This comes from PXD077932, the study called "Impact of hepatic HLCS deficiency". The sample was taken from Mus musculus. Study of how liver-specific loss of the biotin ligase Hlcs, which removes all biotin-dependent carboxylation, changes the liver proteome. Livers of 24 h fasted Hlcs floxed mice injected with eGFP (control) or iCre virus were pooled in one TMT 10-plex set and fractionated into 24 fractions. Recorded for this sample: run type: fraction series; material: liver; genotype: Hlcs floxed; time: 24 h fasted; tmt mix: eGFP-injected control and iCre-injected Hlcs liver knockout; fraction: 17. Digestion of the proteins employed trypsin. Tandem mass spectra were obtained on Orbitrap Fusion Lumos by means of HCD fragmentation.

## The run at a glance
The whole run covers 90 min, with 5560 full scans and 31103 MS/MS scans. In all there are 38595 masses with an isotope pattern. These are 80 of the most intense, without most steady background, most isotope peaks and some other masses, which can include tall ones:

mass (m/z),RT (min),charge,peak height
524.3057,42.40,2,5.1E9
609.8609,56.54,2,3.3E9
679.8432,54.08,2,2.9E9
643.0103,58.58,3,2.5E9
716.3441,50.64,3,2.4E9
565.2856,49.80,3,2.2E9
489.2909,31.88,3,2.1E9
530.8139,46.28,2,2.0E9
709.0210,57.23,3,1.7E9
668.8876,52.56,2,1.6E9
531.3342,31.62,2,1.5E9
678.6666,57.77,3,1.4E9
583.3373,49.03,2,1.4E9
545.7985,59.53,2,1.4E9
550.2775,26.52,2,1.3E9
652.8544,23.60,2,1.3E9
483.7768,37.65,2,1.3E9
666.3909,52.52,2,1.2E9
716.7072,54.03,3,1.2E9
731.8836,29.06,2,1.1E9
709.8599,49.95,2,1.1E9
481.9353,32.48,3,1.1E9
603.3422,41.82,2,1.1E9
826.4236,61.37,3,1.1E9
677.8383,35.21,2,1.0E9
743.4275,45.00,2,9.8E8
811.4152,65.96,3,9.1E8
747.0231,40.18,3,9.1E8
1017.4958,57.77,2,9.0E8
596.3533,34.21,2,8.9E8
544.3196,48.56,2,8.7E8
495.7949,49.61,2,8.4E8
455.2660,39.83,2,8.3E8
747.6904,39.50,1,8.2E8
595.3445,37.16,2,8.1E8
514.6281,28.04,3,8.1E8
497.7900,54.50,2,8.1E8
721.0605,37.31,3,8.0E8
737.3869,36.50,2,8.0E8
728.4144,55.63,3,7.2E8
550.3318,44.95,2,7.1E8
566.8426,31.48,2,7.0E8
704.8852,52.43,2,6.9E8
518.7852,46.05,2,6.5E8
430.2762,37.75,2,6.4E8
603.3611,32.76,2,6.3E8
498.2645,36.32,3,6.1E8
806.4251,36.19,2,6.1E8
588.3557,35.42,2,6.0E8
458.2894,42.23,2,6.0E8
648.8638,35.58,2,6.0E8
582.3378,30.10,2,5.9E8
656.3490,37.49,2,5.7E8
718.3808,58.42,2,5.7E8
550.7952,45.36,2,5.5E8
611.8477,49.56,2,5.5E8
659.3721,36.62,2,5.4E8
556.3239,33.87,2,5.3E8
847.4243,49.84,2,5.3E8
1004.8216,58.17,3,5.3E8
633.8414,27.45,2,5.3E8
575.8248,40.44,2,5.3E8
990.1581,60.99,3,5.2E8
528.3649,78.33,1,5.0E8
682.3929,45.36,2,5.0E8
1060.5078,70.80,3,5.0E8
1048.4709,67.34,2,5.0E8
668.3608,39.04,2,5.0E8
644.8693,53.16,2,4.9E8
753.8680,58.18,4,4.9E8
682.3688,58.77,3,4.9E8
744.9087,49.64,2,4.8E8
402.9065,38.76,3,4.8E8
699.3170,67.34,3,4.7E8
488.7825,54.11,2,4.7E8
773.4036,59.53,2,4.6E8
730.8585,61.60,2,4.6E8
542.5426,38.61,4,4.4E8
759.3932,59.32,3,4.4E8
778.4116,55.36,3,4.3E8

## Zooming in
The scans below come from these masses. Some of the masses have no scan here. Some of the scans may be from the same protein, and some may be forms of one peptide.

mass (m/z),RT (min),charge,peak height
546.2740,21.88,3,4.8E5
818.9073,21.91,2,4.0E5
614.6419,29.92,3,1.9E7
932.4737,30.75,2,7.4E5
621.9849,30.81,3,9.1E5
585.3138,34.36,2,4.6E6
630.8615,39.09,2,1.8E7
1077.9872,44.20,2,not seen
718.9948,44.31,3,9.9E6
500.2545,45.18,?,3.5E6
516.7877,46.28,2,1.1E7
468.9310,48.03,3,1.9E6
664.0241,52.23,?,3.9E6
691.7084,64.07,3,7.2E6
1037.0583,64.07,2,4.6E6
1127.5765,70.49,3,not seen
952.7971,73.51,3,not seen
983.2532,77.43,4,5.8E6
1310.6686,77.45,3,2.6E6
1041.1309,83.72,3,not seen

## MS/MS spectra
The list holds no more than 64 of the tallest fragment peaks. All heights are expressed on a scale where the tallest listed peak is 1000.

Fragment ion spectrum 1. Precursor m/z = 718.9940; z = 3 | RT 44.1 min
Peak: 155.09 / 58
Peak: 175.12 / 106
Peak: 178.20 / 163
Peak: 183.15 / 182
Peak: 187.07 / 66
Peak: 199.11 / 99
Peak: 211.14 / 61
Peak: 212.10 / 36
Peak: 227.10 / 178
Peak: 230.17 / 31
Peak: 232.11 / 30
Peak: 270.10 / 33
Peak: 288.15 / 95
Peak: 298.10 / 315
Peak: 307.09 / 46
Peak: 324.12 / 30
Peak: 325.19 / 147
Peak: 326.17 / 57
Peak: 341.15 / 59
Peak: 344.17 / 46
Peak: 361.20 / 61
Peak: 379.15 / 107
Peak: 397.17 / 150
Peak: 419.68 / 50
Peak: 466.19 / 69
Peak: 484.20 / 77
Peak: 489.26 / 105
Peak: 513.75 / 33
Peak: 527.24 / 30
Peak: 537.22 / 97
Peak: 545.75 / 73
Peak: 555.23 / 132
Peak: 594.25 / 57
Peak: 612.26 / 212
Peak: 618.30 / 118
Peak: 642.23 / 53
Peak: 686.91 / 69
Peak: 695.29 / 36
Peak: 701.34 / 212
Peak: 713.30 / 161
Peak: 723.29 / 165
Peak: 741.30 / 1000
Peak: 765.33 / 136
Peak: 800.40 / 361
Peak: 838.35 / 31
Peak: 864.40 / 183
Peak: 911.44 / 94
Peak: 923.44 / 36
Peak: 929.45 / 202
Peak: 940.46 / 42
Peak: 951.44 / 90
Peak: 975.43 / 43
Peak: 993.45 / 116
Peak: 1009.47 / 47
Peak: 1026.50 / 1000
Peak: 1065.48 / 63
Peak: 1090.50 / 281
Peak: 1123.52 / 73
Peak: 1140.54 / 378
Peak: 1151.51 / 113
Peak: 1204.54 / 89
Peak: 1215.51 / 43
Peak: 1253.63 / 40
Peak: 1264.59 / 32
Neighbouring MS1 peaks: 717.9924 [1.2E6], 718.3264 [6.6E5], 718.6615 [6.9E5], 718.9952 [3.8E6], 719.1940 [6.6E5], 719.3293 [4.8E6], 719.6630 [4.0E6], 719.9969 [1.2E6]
Peaks accounted for:
1026.50,y(8)-CH4SO
741.30,b(7)
1140.54,y(9)-CH4SO
800.40,y(6)-CH4SO
298.10,b(2)
1090.50,y(8)
701.34,y(5)-CH4SO
612.26,b(6)
929.45,y(16)^2+
864.40,y(6)
183.15,internal PI-CO
227.10,internal EP
723.29,b(7)-H2O
713.30,a(7)
397.17,b(3)
325.19,internal PIN
765.33,y(5)
555.23,b(5)
618.30,y(4)
993.45,y(7)
379.15,b(3)-H2O
175.12,y(1)
489.26,y(3)
199.11,internal EP-CO
537.22,b(5)-H2O
951.44,b(9)
1204.54,y(9)
484.20,b(4)
545.75,y(8)^2+
466.19,b(4)-H2O
187.07,internal GE
1065.48,b(10)
361.20,y(2)
211.14,internal PI
341.15,internal NPE
326.17,internal PEV
594.25,b(6)-H2O
419.68,b(8)^2+
344.17,y(2)-NH3
975.43,y(7)-H2O
1253.63,y(10)-CH4SO
212.10,internal NP
923.44,a(9)
270.10,a(2)
513.75,y(8)-CH4SO^2+
838.35,b(8)
527.24,a(5)
Likeliest peptide: HC[+57.0215]VSAGEPINPEVM[+15.9949]EQWR (0.99)
Protein: Acyl-coenzyme A synthetase ACSM3, mitochondrial (Acsm3, Q3UNX5)

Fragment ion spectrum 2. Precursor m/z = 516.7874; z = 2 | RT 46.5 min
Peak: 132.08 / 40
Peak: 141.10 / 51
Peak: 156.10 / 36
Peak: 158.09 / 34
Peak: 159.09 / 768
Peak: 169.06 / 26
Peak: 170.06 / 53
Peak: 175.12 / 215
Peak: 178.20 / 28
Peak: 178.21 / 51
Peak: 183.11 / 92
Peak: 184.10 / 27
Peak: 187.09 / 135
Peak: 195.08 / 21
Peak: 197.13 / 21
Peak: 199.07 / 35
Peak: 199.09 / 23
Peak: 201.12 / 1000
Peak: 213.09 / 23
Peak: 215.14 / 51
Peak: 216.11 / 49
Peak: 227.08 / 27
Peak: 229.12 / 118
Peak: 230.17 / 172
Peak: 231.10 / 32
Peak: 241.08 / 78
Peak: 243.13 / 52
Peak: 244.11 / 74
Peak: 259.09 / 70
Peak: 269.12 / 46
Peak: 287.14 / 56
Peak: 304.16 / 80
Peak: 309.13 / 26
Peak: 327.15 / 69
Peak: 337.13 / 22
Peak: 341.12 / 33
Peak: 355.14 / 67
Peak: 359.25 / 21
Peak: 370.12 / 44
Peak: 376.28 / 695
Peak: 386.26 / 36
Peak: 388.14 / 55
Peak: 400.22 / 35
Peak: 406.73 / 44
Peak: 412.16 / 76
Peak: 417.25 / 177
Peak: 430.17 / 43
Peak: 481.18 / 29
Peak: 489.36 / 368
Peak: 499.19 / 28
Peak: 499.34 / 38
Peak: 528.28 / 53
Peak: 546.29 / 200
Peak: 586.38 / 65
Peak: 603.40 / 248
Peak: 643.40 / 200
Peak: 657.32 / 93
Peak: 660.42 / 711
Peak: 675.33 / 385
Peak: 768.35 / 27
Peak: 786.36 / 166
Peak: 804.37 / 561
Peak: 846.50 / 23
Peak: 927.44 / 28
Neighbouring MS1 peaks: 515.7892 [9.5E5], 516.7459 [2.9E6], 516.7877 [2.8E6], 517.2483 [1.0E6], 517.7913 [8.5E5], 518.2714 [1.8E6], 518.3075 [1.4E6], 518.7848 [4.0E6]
Peaks accounted for:
159.09,W immonium
660.42,y(4)
376.28,y(1)
489.36,y(2)
603.40,y(3)
643.40,y(4)-NH3
230.17,tag ion
412.16,b(4)-H2O
244.11,internal GW
355.14,b(3)-H2O
586.38,y(3)-NH3
216.11,internal GW-CO
430.17,b(4)
169.06,b(2)-H2O
846.50,y(5)
359.25,y(1)-NH3
Likeliest peptide: EGWGNLK[+229.1629] (0.99)
Protein: Acyl-coenzyme A synthetase ACSM3, mitochondrial (Acsm3, Q3UNX5)

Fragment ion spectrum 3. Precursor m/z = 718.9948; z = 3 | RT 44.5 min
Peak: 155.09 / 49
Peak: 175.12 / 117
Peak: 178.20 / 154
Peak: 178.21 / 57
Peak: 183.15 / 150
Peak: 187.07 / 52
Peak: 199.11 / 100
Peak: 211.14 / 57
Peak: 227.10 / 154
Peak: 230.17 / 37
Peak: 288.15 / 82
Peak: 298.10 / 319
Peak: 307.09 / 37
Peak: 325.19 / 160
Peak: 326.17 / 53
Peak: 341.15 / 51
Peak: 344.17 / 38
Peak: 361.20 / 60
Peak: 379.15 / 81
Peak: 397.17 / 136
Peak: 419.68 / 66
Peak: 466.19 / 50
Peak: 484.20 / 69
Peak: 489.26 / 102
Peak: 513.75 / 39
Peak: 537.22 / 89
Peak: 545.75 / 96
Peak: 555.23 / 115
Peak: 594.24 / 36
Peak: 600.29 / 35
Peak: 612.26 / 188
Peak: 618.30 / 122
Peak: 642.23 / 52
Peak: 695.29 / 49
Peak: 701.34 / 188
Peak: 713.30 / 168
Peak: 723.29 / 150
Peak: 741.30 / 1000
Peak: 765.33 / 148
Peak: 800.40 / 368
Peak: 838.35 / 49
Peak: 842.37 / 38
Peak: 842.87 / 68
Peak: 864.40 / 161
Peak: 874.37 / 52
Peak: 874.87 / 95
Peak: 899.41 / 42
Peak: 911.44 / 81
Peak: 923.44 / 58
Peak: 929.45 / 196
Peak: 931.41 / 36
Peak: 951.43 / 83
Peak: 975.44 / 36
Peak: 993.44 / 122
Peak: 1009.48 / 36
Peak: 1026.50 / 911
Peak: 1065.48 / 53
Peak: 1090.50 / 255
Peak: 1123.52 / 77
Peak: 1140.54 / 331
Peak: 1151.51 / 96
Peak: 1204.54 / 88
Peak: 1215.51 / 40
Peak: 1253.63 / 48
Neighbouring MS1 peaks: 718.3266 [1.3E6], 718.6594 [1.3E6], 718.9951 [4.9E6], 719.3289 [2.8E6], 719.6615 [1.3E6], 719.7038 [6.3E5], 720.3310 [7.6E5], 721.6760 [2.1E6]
The same precursor as scan 1 and at about the same time. Shared peaks include scan 1's y(4), y(5), y(6), y(7), y(8), y(8)^2+, y(9) and y(16)^2+.
Peaks accounted for:
741.30,b(7)
1026.50,y(8)-CH4SO
800.40,y(6)-CH4SO
1140.54,y(9)-CH4SO
298.10,b(2)
1090.50,y(8)
929.45,y(16)^2+
612.26,b(6)
701.34,y(5)-CH4SO
713.30,a(7)
864.40,y(6)
325.19,internal PIN
227.10,internal EP
183.15,internal PI-CO
723.29,b(7)-H2O
765.33,y(5)
397.17,b(3)
618.30,y(4)
993.44,y(7)
175.12,y(1)
555.23,b(5)
489.26,y(3)
199.11,internal EP-CO
545.75,y(8)^2+
537.22,b(5)-H2O
1204.54,y(9)
951.43,b(9)
379.15,b(3)-H2O
484.20,b(4)
419.68,b(8)^2+
361.20,y(2)
923.44,a(9)
211.14,internal PI
1065.48,b(10)
326.17,internal PEV
187.07,internal GE
341.15,internal NPE
466.19,b(4)-H2O
838.35,b(8)
1253.63,y(10)-CH4SO
513.75,y(8)-CH4SO^2+
344.17,y(2)-NH3
975.44,y(7)-H2O
594.24,b(6)-H2O
600.29,y(4)-H2O
Likeliest peptide: HC[+57.0215]VSAGEPINPEVM[+15.9949]EQWR (0.99)
Protein: Acyl-coenzyme A synthetase ACSM3, mitochondrial (Acsm3, Q3UNX5)

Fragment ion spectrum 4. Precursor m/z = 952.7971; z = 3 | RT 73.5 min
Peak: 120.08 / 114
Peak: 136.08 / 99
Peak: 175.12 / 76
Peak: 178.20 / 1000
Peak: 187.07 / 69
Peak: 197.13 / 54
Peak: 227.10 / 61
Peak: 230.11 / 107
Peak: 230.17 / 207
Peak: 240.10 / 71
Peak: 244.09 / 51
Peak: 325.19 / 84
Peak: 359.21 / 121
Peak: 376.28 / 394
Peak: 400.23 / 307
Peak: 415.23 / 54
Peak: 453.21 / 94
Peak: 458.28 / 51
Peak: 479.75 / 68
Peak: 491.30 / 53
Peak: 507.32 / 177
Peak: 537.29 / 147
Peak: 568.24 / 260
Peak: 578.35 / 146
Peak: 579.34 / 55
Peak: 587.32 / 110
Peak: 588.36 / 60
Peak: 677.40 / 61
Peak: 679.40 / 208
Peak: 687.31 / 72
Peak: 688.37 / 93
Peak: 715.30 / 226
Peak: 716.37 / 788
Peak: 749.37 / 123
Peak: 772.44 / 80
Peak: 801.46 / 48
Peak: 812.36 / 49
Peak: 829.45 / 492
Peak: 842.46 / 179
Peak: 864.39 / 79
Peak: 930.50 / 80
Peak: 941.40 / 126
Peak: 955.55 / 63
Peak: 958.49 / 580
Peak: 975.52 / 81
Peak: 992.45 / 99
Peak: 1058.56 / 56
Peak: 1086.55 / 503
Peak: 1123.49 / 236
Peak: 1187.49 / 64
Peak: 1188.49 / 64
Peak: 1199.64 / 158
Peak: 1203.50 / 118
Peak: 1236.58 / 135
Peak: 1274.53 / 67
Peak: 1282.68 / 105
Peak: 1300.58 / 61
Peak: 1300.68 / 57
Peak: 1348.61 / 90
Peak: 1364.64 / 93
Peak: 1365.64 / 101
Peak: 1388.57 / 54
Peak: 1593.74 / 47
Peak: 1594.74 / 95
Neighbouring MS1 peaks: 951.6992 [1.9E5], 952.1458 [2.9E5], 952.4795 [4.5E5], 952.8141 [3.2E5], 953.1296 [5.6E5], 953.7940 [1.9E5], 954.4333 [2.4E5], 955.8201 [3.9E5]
Peaks accounted for:
716.37,b(4)
958.49,b(6)
1086.55,b(7)
829.45,b(5)
400.23,y(3)
1123.49,y(9)-CH4SO
230.17,tag ion
1199.64,b(8)
537.29,y(4)
1236.58,y(10)-CH4SO
749.37,y(6)-CH4SO
359.21,b(1)
587.32,b(3)
1282.68,b(9)-H2O
1365.64,y(11)-CH4SO M+1
992.45,y(8)-CH4SO
1364.64,y(11)-CH4SO
688.37,a(4)
930.50,a(6)
864.39,y(7)-CH4SO
175.12,y(1)
1188.49,y(9) M+1
1187.49,y(9)
1300.58,y(10)
1300.68,b(9)
1058.56,a(7)
458.28,b(2)
801.46,a(5)
1593.74,y(13)-CH4SO
Likeliest peptide: [+229.1629]-EVEELEQLTQQLMQDM[+15.9949]EHPQR (0.70); [+229.1629]-EVEELEQLTQQLM[+15.9949]QDMEHPQR (0.30)
The site of the modification is ambiguous.
Protein: Zyxin (Zyx, Q62523)

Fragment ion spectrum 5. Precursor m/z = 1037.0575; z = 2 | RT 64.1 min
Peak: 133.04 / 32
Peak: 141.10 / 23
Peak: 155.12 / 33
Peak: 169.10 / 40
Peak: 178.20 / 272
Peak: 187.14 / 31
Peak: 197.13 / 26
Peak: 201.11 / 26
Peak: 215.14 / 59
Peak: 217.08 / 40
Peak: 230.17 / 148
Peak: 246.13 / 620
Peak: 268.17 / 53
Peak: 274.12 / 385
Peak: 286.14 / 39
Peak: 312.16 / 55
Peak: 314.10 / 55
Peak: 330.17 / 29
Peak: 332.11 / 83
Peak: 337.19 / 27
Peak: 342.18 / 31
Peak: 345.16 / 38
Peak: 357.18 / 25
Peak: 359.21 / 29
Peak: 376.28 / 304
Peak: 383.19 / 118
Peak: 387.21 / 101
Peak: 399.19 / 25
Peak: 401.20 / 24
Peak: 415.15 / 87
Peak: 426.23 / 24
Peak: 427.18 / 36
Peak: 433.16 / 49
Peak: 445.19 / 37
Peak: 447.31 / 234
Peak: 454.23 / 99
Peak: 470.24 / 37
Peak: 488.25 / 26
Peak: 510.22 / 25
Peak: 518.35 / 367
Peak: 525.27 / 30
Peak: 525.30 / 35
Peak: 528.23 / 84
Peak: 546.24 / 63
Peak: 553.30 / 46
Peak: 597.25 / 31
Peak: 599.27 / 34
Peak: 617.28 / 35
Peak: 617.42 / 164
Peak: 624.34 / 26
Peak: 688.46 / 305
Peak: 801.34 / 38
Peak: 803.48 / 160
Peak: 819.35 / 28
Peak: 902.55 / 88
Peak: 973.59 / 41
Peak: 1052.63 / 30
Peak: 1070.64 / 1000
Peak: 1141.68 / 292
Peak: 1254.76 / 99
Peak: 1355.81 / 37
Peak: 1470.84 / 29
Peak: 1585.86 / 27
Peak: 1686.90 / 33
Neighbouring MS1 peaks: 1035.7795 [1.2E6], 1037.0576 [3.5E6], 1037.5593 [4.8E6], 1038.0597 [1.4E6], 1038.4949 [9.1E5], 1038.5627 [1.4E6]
Peaks accounted for:
1070.64,y(9)
246.13,a(2)
274.12,b(2)
518.35,y(3)
688.46,y(5)
376.28,y(1)
1141.68,y(10)
447.31,y(2)
617.42,y(4)
803.48,y(6)
230.17,tag ion
383.19,internal PAVD
387.21,b(3)
454.23,internal PAVDA
1254.76,y(11)
902.55,y(7)
332.11,internal TDD
215.14,internal IT
314.10,internal TDD-H2O
312.16,internal ITD-H2O
268.17,internal PAV
433.16,internal TDDT
553.30,internal PAVDAV
973.59,y(8)
169.10,internal AP
217.08,internal TD
286.14,internal AVD
801.34,b(7)-H2O
445.19,internal ITDD
470.24,b(4)-H2O
1355.81,y(12)
1686.90,y(15)
133.04,a(1)
187.14,internal IT-CO
1052.63,y(9)-H2O
1470.84,y(13)
330.17,internal ITD
359.21,a(3)
819.35,b(7)
1585.86,y(14)
197.13,internal IT-H2O
488.25,b(4)
357.18,internal AVDA
401.20,internal DTLA
141.10,internal AP-CO
Likeliest peptide: C[+57.0215]IITDDTLAPAVDAVAAK[+229.1629] (0.99)
Protein: Acyl-coenzyme A synthetase ACSM3, mitochondrial (Acsm3, Q3UNX5)

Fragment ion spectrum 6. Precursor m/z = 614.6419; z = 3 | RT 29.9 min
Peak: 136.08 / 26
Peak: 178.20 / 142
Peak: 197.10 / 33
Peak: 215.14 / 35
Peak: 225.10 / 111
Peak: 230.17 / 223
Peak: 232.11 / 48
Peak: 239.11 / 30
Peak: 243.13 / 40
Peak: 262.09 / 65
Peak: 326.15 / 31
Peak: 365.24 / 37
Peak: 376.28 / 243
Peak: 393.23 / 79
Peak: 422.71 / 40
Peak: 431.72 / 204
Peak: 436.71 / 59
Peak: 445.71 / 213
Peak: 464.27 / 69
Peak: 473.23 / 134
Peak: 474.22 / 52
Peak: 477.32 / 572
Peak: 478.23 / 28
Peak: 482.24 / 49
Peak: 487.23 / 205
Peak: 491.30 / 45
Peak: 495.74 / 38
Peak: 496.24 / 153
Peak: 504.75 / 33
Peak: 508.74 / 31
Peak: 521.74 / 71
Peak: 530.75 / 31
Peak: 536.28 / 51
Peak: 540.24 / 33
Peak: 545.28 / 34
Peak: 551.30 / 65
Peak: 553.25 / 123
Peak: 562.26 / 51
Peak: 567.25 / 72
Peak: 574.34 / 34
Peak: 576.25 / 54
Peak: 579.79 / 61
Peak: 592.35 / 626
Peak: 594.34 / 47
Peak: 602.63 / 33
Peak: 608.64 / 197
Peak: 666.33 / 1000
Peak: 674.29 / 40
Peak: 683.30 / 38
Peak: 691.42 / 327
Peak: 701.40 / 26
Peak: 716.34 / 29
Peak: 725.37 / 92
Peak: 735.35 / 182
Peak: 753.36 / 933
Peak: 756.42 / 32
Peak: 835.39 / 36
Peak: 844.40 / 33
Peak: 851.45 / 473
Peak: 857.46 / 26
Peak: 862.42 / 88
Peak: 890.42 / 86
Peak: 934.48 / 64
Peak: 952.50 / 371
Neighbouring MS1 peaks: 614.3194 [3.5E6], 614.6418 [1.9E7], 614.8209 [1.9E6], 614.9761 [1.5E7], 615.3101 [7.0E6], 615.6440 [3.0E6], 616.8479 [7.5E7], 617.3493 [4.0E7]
Peaks accounted for:
666.33,b(4)
753.36,b(5)
592.35,y(3)
477.32,y(2)
851.45,y(5)
952.50,y(6)
691.42,y(4)
376.28,y(1)
230.17,tag ion
445.71,b(6)^2+
487.23,b(7)-H2O^2+
608.64,prec-H2O^3+
735.35,b(5)-H2O
496.24,b(7)^2+
225.10,internal SH
725.37,a(5)
862.42,a(6)
890.42,b(6)
393.23,b(1)
567.25,b(8)-H2O^2+
464.27,b(2)
551.30,b(3)
262.09,internal TC[+57.0215]
934.48,y(6)-H2O
579.79,y(8)-H2O^2+
436.71,b(6)-H2O^2+
576.25,b(8)^2+
536.28,y(7)-H2O^2+
674.29,b(10)-H2O^2+
683.30,b(10)^2+
365.24,a(1)
545.28,y(7)^2+
574.34,y(3)-H2O
197.10,internal SH-CO
326.15,internal SHT
239.11,internal HT
716.34,y(11)-H2O^2+
136.08,Y immonium
Likeliest peptide: [+229.1629]-YASDSHTC[+57.0215]VDTK[+229.1629] (0.99)
Protein: Acyl-coenzyme A synthetase ACSM3, mitochondrial (Acsm3, Q3UNX5)

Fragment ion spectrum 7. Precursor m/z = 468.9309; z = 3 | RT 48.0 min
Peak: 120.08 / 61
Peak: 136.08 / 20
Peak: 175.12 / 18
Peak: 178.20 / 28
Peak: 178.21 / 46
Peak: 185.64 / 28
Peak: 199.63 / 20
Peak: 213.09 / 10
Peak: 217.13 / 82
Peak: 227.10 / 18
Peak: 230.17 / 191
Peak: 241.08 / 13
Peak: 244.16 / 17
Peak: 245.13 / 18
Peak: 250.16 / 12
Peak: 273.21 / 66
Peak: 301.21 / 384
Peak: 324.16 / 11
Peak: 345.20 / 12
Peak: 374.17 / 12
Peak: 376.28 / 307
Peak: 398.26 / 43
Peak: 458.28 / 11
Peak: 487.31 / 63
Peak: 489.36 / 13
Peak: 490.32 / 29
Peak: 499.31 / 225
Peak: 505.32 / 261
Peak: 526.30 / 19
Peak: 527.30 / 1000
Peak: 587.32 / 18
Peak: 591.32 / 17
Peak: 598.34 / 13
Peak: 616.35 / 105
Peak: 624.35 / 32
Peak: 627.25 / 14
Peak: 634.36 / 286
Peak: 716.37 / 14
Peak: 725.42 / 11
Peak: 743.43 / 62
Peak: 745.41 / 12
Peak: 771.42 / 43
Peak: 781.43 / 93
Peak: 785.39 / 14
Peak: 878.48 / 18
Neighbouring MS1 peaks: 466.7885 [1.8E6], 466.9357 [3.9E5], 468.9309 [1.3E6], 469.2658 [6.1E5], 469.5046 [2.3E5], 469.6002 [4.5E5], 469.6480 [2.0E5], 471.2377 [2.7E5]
Peaks accounted for:
527.30,b(3)
301.21,b(1)
376.28,y(1)
634.36,y(3)
505.32,y(2)
499.31,a(3)
230.17,tag ion
616.35,y(3)-H2O
781.43,y(4)
217.13,internal PF-CO
273.21,a(1)
487.31,y(2)-H2O
743.43,a(5)
120.08,F immonium
398.26,b(2)
771.42,b(5)
624.35,b(4)
245.13,internal PF
878.48,y(5)
227.10,internal PE
244.16,y(2)-H2O^2+
374.17,internal EPF
324.16,internal PEP
Likeliest peptide: [+229.1629]-APEPFEEK[+229.1629] (0.99)
Protein: Large ribosomal subunit protein uL2m (Mrpl2, Q9D773)

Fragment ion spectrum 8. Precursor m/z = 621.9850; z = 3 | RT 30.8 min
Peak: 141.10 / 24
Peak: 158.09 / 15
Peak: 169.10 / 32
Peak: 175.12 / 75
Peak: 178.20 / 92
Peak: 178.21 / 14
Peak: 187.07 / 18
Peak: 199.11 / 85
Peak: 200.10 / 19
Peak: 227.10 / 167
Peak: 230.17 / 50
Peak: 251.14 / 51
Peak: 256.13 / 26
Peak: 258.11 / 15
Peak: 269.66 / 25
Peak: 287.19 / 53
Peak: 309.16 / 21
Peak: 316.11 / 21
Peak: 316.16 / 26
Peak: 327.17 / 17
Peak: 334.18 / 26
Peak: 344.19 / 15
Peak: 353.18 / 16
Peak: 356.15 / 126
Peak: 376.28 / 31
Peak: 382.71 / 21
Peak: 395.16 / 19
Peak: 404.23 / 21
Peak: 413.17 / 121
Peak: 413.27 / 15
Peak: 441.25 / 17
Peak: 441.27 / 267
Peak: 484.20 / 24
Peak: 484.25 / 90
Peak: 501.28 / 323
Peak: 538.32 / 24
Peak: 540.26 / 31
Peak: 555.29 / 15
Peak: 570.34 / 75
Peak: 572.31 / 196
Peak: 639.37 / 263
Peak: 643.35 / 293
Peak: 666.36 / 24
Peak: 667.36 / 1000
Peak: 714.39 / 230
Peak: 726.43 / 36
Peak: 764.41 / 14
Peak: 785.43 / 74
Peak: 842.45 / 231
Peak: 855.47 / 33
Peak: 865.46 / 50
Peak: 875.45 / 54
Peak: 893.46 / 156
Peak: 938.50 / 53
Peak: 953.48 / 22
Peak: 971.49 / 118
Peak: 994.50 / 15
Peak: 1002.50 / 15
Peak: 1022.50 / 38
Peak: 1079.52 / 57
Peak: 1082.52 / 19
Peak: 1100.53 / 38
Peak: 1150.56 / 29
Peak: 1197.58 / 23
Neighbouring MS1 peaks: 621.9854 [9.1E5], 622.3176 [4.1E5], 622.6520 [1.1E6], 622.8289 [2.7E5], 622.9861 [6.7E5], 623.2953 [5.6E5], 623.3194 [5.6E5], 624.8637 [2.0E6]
Peaks accounted for:
667.36,b(5)
501.28,y(5)
643.35,y(7)
441.27,b(3)
639.37,a(5)
842.45,y(10)
714.39,y(8)
572.31,y(6)
227.10,internal PE
893.46,b(7)
356.15,internal EPE
413.17,internal PEEG
971.49,y(11)
484.25,y(5)-NH3
199.11,internal PE-CO
175.12,y(1)
785.43,y(9)
1079.52,b(9)
875.45,b(7)-H2O
287.19,b(1)
251.14,y(5)^2+
865.46,a(7)
230.17,tag ion
1022.50,b(8)
1100.53,y(12)
169.10,internal AP
1150.56,b(10)
256.13,internal PAS
316.16,y(3)-NH3
141.10,internal AP-CO
484.20,internal PEEGA
538.32,b(4)
1197.58,y(13)
953.48,y(11)-H2O
404.23,y(4)
316.11,internal EEG
1082.52,y(12)-H2O
200.10,internal GAA
187.07,internal EG
327.17,internal APAS
994.50,a(8)
555.29,y(6)-NH3
258.11,internal EGA
158.09,y(1)-NH3
413.27,a(3)
764.41,b(6)
Likeliest peptide: [+229.1629]-GPGPEPEEGAAAAPASAR (0.99)
Protein: non-specific serine/threonine protein kinase (Mapkapk2, A0A4P3APB9)

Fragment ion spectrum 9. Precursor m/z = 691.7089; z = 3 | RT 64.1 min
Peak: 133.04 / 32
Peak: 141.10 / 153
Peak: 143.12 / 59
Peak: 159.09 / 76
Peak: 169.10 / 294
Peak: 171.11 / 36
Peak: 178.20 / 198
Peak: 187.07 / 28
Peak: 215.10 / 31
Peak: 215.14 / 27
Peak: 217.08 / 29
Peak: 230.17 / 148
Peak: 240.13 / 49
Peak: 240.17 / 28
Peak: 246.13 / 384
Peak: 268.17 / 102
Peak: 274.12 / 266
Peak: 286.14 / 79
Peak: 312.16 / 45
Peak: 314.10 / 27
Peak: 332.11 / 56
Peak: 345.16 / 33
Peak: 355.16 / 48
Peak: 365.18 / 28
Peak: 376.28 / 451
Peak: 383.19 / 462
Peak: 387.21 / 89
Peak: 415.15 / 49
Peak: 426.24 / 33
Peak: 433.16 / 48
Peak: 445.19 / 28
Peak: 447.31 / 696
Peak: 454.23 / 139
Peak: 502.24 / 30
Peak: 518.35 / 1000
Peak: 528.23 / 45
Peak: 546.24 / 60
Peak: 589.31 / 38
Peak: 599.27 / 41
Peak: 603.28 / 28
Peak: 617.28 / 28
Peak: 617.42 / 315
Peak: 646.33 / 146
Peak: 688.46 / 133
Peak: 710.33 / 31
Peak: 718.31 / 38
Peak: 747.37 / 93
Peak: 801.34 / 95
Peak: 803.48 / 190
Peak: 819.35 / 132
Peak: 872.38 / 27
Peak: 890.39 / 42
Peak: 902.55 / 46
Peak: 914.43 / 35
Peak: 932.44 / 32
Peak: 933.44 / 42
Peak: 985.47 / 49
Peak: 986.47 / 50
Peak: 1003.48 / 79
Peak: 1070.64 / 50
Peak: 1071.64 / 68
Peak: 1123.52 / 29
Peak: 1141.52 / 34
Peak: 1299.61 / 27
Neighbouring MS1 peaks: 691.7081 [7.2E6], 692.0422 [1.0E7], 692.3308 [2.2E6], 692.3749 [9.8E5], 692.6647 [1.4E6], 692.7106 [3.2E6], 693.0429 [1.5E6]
The same neutral mass as scan 5, at another charge and at about the same time. Shared peaks include that scan's y(1), y(2), y(3), y(4), y(5), y(6), y(7) and y(9).
Peaks accounted for:
518.35,y(3)
447.31,y(2)
383.19,internal PAVD
376.28,y(1)
246.13,a(2)
617.42,y(4)
169.10,internal AP
274.12,b(2)
803.48,y(6)
141.10,internal AP-CO
230.17,tag ion
454.23,internal PAVDA
688.46,y(5)
819.35,b(7)
268.17,internal PAV
801.34,b(7)-H2O
387.21,b(3)
286.14,internal AVD
1003.48,b(9)
143.12,internal AV-CO
332.11,internal TDD
986.47,b(9)-H2O M+1
1070.64,y(9)
240.13,internal APA
985.47,b(9)-H2O
433.16,internal TDDT
902.55,y(7)
718.31,b(6)
171.11,internal AV
914.43,b(8)-H2O
133.04,a(1)
932.44,b(8)
215.10,internal VD
217.08,internal TD
445.19,internal ITDD
603.28,b(5)
187.07,internal DA
215.14,internal IT
314.10,internal TDD-H2O
Likeliest peptide: C[+57.0215]IITDDTLAPAVDAVAAK[+229.1629] (0.99)
Protein: Acyl-coenzyme A synthetase ACSM3, mitochondrial (Acsm3, Q3UNX5)

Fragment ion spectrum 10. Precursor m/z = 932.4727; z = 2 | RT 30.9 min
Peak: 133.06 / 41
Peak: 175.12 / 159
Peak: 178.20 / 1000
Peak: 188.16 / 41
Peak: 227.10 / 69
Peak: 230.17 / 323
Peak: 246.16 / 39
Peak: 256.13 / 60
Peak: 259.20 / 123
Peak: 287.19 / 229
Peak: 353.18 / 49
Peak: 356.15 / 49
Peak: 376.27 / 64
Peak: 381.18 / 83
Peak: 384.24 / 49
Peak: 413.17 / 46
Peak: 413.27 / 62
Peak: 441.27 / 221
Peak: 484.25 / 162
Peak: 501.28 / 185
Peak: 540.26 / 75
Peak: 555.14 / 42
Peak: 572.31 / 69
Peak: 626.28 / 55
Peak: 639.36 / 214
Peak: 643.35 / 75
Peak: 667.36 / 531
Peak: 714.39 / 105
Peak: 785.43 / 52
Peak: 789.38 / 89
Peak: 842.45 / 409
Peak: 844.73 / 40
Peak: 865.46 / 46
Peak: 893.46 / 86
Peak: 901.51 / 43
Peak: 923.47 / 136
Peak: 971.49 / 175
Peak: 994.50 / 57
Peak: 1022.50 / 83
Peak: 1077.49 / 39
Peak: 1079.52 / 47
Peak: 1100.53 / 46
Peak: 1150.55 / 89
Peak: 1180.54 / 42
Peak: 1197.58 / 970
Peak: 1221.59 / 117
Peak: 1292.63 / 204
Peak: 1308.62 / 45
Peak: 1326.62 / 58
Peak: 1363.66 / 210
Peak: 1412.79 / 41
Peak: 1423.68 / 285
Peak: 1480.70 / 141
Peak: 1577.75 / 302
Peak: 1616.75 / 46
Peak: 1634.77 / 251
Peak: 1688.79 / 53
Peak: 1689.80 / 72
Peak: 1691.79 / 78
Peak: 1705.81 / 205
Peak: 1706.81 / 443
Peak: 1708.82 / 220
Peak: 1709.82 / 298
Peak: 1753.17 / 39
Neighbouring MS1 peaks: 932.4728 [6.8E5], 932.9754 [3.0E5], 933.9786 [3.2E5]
The same neutral mass as scan 8, at another charge and at about the same time. Shared peaks include scan 8's y(6), y(7), y(8), y(9), y(10), y(11), y(12) and y(13).
Peaks accounted for:
1197.58,y(13)
667.36,b(5)
842.45,y(10)
230.17,tag ion
1577.75,y(17)
1423.68,y(15)
287.19,b(1)
441.27,b(3)
639.36,a(5)
1363.66,b(13)
1292.63,b(12)
501.28,y(5)
971.49,y(11)
484.25,y(5)-NH3
175.12,y(1)
1480.70,y(16)
923.47,prec-H2O^2+
259.20,a(1)
1221.59,b(11)
714.39,y(8)
1150.55,b(10)
789.38,y(17)^2+
893.46,b(7)
381.18,internal PGPE
1022.50,b(8)
643.35,y(7)
227.10,internal PE
572.31,y(6)
413.27,a(3)
256.13,internal PAS
1326.62,y(14)
994.50,a(8)
785.43,y(9)
356.15,internal EPE
384.24,b(2)
1079.52,b(9)
1100.53,y(12)
413.17,internal PEEG
865.46,a(7)
1308.62,y(14)-H2O
246.16,y(2)
Likeliest peptide: [+229.1629]-GPGPEPEEGAAAAPASAR (0.99)
Protein: non-specific serine/threonine protein kinase (Mapkapk2, A0A4P3APB9)

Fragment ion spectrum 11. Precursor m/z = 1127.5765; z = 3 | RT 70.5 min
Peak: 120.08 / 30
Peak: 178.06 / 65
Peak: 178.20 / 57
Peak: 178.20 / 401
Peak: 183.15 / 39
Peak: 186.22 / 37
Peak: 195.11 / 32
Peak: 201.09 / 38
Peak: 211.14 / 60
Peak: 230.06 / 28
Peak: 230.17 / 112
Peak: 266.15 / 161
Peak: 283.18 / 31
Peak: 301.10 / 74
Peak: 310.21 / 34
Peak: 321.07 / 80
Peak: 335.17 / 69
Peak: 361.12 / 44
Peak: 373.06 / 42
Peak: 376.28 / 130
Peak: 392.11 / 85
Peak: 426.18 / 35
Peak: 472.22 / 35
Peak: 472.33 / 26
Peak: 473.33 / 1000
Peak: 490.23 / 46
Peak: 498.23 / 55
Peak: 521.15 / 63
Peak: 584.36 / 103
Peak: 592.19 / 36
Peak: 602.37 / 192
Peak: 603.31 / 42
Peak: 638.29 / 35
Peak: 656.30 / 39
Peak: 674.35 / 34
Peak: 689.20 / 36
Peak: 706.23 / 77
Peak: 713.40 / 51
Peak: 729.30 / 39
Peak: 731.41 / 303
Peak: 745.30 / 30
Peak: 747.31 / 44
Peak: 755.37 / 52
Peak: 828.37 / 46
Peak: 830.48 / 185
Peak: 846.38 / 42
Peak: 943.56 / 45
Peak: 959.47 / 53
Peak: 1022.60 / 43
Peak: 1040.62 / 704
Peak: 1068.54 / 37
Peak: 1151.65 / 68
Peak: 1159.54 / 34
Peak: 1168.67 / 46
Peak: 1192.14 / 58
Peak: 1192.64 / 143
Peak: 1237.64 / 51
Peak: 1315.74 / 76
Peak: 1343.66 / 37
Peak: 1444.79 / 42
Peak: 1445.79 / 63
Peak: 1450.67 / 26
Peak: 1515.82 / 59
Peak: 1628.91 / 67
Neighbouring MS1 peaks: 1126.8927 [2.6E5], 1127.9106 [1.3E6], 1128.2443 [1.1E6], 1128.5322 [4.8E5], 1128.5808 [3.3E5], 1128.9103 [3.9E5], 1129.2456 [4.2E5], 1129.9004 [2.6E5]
Peaks accounted for: no assignments
Likeliest peptide: unknown

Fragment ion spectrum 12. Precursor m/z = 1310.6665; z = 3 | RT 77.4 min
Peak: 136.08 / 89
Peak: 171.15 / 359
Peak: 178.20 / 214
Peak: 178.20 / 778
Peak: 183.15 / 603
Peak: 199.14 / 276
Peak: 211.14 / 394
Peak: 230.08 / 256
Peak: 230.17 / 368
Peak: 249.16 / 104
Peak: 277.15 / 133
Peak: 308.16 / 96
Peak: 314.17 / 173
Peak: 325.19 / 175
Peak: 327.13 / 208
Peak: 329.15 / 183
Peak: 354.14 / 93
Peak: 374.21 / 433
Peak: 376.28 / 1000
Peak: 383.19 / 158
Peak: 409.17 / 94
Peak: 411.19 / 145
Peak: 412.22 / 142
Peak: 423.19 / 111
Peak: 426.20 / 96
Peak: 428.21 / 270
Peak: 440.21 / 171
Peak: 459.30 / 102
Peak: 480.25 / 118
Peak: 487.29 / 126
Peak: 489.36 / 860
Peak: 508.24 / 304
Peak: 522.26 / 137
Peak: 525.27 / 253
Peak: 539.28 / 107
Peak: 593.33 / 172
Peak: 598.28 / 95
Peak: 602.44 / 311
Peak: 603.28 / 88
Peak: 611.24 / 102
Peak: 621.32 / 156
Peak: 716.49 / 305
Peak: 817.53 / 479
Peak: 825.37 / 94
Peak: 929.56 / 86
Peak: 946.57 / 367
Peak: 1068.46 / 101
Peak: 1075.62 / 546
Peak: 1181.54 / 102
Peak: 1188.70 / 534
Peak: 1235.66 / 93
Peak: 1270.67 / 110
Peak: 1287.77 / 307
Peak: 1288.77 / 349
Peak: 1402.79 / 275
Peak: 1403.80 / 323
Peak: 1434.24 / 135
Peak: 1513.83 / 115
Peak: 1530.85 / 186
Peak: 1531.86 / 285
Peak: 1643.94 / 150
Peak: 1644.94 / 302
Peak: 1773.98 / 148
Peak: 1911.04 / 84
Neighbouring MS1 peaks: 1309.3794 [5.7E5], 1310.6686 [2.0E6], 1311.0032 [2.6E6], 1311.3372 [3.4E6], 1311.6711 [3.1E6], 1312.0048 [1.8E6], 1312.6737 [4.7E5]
Peaks accounted for:
376.28,y(1)
489.36,y(2)
183.15,internal PI-CO
1075.62,y(7)
1188.70,y(8)
817.53,y(5)
374.21,internal PIY
211.14,internal PI
230.17,tag ion
946.57,y(6)
171.15,a(2)
1288.77,y(9) M+1
1403.80,y(10) M+1
602.44,y(3)
1287.77,y(9)
716.49,y(4)
508.24,b(5)-NH3
1531.86,y(11) M+1
199.14,b(2)
1402.79,y(10)
428.21,b(4)
230.08,internal DN
525.27,b(5)
327.13,internal DNP
1530.85,y(11)
329.15,internal VDN
325.19,internal NPI
314.17,b(3)
440.21,internal DNPI
621.32,b(6)-NH3
1643.94,y(12)
411.19,b(4)-NH3
277.15,internal IY
487.29,internal PIYL
1513.83,y(11)-NH3
249.16,internal IY-CO
426.20,internal VDNP
354.14,internal ESH
136.08,Y immonium
Likeliest peptide: VVDNPIYLSDM[+15.9949]GAALTGAESHELQDVLEETNILK[+229.1629] (0.85)
Protein: Lon protease homolog, mitochondrial (Lonp1, Q8CGK3)

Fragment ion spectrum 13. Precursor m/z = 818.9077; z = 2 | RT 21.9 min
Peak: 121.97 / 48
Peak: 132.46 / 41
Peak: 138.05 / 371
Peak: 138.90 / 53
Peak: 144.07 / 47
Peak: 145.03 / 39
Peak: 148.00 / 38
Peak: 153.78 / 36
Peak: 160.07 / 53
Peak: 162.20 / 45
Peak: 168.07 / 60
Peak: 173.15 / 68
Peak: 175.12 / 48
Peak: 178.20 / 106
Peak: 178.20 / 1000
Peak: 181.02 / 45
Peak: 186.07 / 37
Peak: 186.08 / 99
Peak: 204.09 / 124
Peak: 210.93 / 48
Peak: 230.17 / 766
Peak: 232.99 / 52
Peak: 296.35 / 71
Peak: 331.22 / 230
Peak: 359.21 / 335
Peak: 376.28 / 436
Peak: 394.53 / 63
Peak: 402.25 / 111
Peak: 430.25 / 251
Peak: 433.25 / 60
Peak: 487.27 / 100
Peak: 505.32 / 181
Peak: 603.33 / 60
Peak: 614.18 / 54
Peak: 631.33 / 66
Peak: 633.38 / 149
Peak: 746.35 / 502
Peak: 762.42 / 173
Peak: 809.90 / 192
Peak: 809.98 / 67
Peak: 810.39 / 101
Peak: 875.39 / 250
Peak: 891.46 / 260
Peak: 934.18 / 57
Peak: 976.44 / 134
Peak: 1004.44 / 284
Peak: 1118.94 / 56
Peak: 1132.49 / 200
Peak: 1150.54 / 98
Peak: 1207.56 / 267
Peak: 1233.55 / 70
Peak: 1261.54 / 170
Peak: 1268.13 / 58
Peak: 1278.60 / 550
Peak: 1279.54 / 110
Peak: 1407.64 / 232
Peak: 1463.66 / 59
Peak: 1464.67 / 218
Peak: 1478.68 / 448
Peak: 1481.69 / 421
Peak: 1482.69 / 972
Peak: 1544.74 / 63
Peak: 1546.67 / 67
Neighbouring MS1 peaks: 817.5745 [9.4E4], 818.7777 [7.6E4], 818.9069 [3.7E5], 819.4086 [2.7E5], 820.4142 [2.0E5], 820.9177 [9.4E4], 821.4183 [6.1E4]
Peaks accounted for:
230.17,tag ion
1278.60,y(10)
746.35,b(6)
376.28,y(1)
359.21,b(1)
1004.44,b(8)
1207.56,y(9)
891.46,y(5)
430.25,b(2)
875.39,b(7)
331.22,a(1)
1132.49,b(9)
809.90,prec-H2O^2+
505.32,y(2)
762.42,y(4)
1261.54,b(10)
633.38,y(3)
976.44,a(8)
402.25,a(2)
810.39,prec-NH3^2+
487.27,b(3)
1150.54,y(8)
1233.55,a(10)
631.33,b(5)
603.33,a(5)
Likeliest peptide: [+229.1629]-EAGGSDEEQEK[+229.1629] (0.99)
Protein: RNA polymerase II-associated factor 1 homolog (Paf1, Q8K2T8)

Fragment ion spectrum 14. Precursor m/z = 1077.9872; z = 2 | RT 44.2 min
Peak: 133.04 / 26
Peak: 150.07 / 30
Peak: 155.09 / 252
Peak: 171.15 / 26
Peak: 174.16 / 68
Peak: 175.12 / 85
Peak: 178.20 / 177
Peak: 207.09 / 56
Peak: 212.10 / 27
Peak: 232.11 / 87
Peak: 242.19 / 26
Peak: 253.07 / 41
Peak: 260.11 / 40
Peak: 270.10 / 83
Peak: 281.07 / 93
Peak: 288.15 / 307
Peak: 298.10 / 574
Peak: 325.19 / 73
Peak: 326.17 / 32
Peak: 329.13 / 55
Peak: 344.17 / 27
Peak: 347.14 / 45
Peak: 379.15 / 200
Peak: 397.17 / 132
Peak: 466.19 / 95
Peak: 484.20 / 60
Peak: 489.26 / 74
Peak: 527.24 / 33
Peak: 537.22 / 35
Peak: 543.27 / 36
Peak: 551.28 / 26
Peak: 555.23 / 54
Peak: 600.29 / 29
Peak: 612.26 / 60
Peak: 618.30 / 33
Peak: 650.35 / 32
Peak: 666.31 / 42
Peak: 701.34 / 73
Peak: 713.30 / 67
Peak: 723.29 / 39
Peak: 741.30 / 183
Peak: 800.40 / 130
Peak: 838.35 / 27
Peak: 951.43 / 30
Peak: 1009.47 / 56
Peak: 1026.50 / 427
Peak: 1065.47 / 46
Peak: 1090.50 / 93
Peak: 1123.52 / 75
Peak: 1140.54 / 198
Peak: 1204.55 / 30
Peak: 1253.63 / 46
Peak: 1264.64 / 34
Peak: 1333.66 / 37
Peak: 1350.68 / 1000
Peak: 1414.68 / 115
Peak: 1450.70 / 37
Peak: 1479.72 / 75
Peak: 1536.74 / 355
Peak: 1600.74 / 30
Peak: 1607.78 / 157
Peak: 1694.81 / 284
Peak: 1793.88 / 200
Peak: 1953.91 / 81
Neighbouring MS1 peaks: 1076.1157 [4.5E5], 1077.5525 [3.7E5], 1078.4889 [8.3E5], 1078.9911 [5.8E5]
The same neutral mass as scan 1, at another charge and at about the same time. Shared peaks include that scan's b(8), b(9), b(10), y(1), y(3), y(4), y(8) and y(9).
Peaks accounted for:
1350.68,y(11)-CH4SO
298.10,b(2)
1026.50,y(8)-CH4SO
1536.74,y(13)-CH4SO
1694.81,y(15)-CH4SO
1793.88,y(16)-CH4SO
379.15,b(3)-H2O
1140.54,y(9)-CH4SO
741.30,b(7)
1607.78,y(14)-CH4SO
397.17,b(3)
800.40,y(6)-CH4SO
1414.68,y(11)
466.19,b(4)-H2O
1090.50,y(8)
175.12,y(1)
270.10,a(2)
1953.91,y(17)-CH4SO
1479.72,y(12)-CH4SO
489.26,y(3)
325.19,internal PIN
701.34,y(5)-CH4SO
713.30,a(7)
484.20,b(4)
612.26,b(6)
329.13,internal C[+57.0215]VS-H2O
555.23,b(5)
1065.47,b(10)
1253.63,y(10)-CH4SO
347.14,internal C[+57.0215]VS
723.29,b(7)-H2O
537.22,b(5)-H2O
527.24,a(5)
618.30,y(4)
326.17,internal PEV
650.35,internal PINPEV
1600.74,y(13)
1204.55,y(9)
951.43,b(9)
600.29,y(4)-H2O
344.17,y(2)-NH3
838.35,b(8)
551.28,internal PINPE
133.04,C(cam) immonium
Likeliest peptide: HC[+57.0215]VSAGEPINPEVM[+15.9949]EQWR (0.95)
Protein: Acyl-coenzyme A synthetase ACSM3, mitochondrial (Acsm3, Q3UNX5)

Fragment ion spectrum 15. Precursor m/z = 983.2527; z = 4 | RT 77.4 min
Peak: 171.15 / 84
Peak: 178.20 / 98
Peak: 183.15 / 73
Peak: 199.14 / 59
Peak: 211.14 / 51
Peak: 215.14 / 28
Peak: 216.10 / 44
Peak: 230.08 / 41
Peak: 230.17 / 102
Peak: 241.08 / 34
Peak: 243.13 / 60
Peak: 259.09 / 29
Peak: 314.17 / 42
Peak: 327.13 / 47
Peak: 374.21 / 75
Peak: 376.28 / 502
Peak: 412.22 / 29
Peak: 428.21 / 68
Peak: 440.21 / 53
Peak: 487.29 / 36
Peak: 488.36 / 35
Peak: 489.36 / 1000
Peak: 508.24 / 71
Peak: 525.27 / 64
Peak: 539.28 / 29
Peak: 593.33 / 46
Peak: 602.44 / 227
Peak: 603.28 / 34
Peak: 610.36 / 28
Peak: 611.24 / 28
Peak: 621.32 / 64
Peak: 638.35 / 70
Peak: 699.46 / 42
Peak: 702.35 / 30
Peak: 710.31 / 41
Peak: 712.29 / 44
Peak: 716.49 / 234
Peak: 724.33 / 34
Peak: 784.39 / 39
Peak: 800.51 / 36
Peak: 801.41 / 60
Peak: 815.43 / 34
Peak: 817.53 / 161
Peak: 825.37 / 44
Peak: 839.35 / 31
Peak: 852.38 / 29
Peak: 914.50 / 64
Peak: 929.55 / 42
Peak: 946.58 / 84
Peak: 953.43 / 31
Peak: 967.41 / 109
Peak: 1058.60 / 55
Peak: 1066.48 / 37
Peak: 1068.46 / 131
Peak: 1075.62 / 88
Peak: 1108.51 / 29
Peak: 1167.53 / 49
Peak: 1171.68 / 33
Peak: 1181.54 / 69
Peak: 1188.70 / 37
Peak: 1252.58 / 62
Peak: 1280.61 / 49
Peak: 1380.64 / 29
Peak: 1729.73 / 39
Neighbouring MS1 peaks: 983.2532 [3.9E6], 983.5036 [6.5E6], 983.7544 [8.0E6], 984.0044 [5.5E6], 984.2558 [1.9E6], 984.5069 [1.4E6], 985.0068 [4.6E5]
Same neutral mass as scan 12, in a different charge state and at about the same time. The peaks in common include scan 12's y(1), y(2), y(3), y(4), y(5), y(6), y(7) and y(8).
Peaks accounted for:
489.36,y(2)
376.28,y(1)
716.49,y(4)
602.44,y(3)
817.53,y(5)
230.17,tag ion
1075.62,y(7)
946.58,y(6)
171.15,a(2)
374.21,internal PIY
183.15,internal PI-CO
508.24,b(5)-NH3
638.35,b(6)
428.21,b(4)
914.50,b(8)
621.32,b(6)-NH3
525.27,b(5)
243.13,internal EL
801.41,b(7)
199.14,b(2)
1058.60,y(7)-NH3
440.21,internal DNPI
211.14,internal PI
327.13,internal DNP
216.10,internal TN
929.55,y(6)-NH3
699.46,y(4)-NH3
314.17,b(3)
230.08,internal DN
784.39,b(7)-NH3
1188.70,y(8)
487.29,internal PIYL
800.51,y(5)-NH3
241.08,internal EE-H2O
1171.68,y(8)-NH3
259.09,internal EE
215.14,internal LT
610.36,a(6)
Likeliest peptide: VVDNPIYLSDM[+15.9949]GAALTGAESHELQDVLEETNILK[+229.1629] (0.85)
Protein: Lon protease homolog, mitochondrial (Lonp1, Q8CGK3)

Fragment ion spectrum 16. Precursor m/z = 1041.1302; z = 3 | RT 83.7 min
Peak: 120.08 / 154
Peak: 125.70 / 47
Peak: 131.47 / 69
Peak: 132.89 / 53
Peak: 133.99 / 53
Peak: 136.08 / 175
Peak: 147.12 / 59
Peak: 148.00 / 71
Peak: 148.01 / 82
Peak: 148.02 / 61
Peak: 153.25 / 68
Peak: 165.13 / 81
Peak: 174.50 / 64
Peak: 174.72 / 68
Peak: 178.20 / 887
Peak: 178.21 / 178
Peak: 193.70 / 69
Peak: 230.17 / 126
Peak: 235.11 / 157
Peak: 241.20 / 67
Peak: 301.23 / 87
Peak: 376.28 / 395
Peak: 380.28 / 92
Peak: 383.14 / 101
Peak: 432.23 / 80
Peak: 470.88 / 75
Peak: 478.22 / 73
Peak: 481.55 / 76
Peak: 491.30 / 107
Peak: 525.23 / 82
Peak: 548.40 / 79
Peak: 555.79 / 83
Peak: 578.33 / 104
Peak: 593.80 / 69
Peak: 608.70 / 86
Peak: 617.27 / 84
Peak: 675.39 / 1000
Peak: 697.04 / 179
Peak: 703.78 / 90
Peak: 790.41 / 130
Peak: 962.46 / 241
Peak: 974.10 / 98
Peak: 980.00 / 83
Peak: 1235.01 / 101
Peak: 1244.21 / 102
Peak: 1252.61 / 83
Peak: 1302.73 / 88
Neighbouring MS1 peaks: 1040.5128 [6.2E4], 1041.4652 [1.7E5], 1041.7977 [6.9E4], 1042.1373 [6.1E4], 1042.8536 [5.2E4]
Peaks accounted for: no assignments
Likeliest peptide: unknown

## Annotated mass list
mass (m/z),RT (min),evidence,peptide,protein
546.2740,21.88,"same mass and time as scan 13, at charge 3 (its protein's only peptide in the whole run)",[+229.1629]-EAGGSDEEQEK[+229.1629],Paf1 (rests on one peptide)
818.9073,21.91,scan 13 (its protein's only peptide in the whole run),[+229.1629]-EAGGSDEEQEK[+229.1629],Paf1 (rests on one peptide)
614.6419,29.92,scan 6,[+229.1629]-YASDSHTC[+57.0215]VDTK[+229.1629],Acsm3
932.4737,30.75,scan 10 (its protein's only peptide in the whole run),[+229.1629]-GPGPEPEEGAAAAPASAR,Mapkapk2 (rests on one peptide)
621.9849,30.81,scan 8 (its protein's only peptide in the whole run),[+229.1629]-GPGPEPEEGAAAAPASAR,Mapkapk2 (rests on one peptide)
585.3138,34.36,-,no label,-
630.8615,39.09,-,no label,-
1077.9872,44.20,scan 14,HC[+57.0215]VSAGEPINPEVM[+15.9949]EQWR,Acsm3
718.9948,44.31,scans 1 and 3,HC[+57.0215]VSAGEPINPEVM[+15.9949]EQWR,Acsm3
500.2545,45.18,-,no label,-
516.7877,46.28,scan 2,EGWGNLK[+229.1629],Acsm3
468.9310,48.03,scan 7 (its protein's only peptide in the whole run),[+229.1629]-APEPFEEK[+229.1629],Mrpl2 (rests on one peptide)
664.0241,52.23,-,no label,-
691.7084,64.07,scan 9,C[+57.0215]IITDDTLAPAVDAVAAK[+229.1629],Acsm3
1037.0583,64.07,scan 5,C[+57.0215]IITDDTLAPAVDAVAAK[+229.1629],Acsm3
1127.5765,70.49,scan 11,no label,-
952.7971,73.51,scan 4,[+229.1629]-EVEELEQLTQQLMQDM[+15.9949]EHPQR (site uncertain),Zyx
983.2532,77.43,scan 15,VVDNPIYLSDM[+15.9949]GAALTGAESHELQDVLEETNILK[+229.1629],Lonp1
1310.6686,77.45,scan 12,VVDNPIYLSDM[+15.9949]GAALTGAESHELQDVLEETNILK[+229.1629],Lonp1
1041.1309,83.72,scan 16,no label,-

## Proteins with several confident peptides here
- Scans 1, 2, 3, 5, 6, 9 and 14: 4 peptides of Acyl-coenzyme A synthetase ACSM3, mitochondrial (Acsm3, Q3UNX5). These scans cover residues 164-181, 197-203, 208-219 and 342-359 of its 580 residues.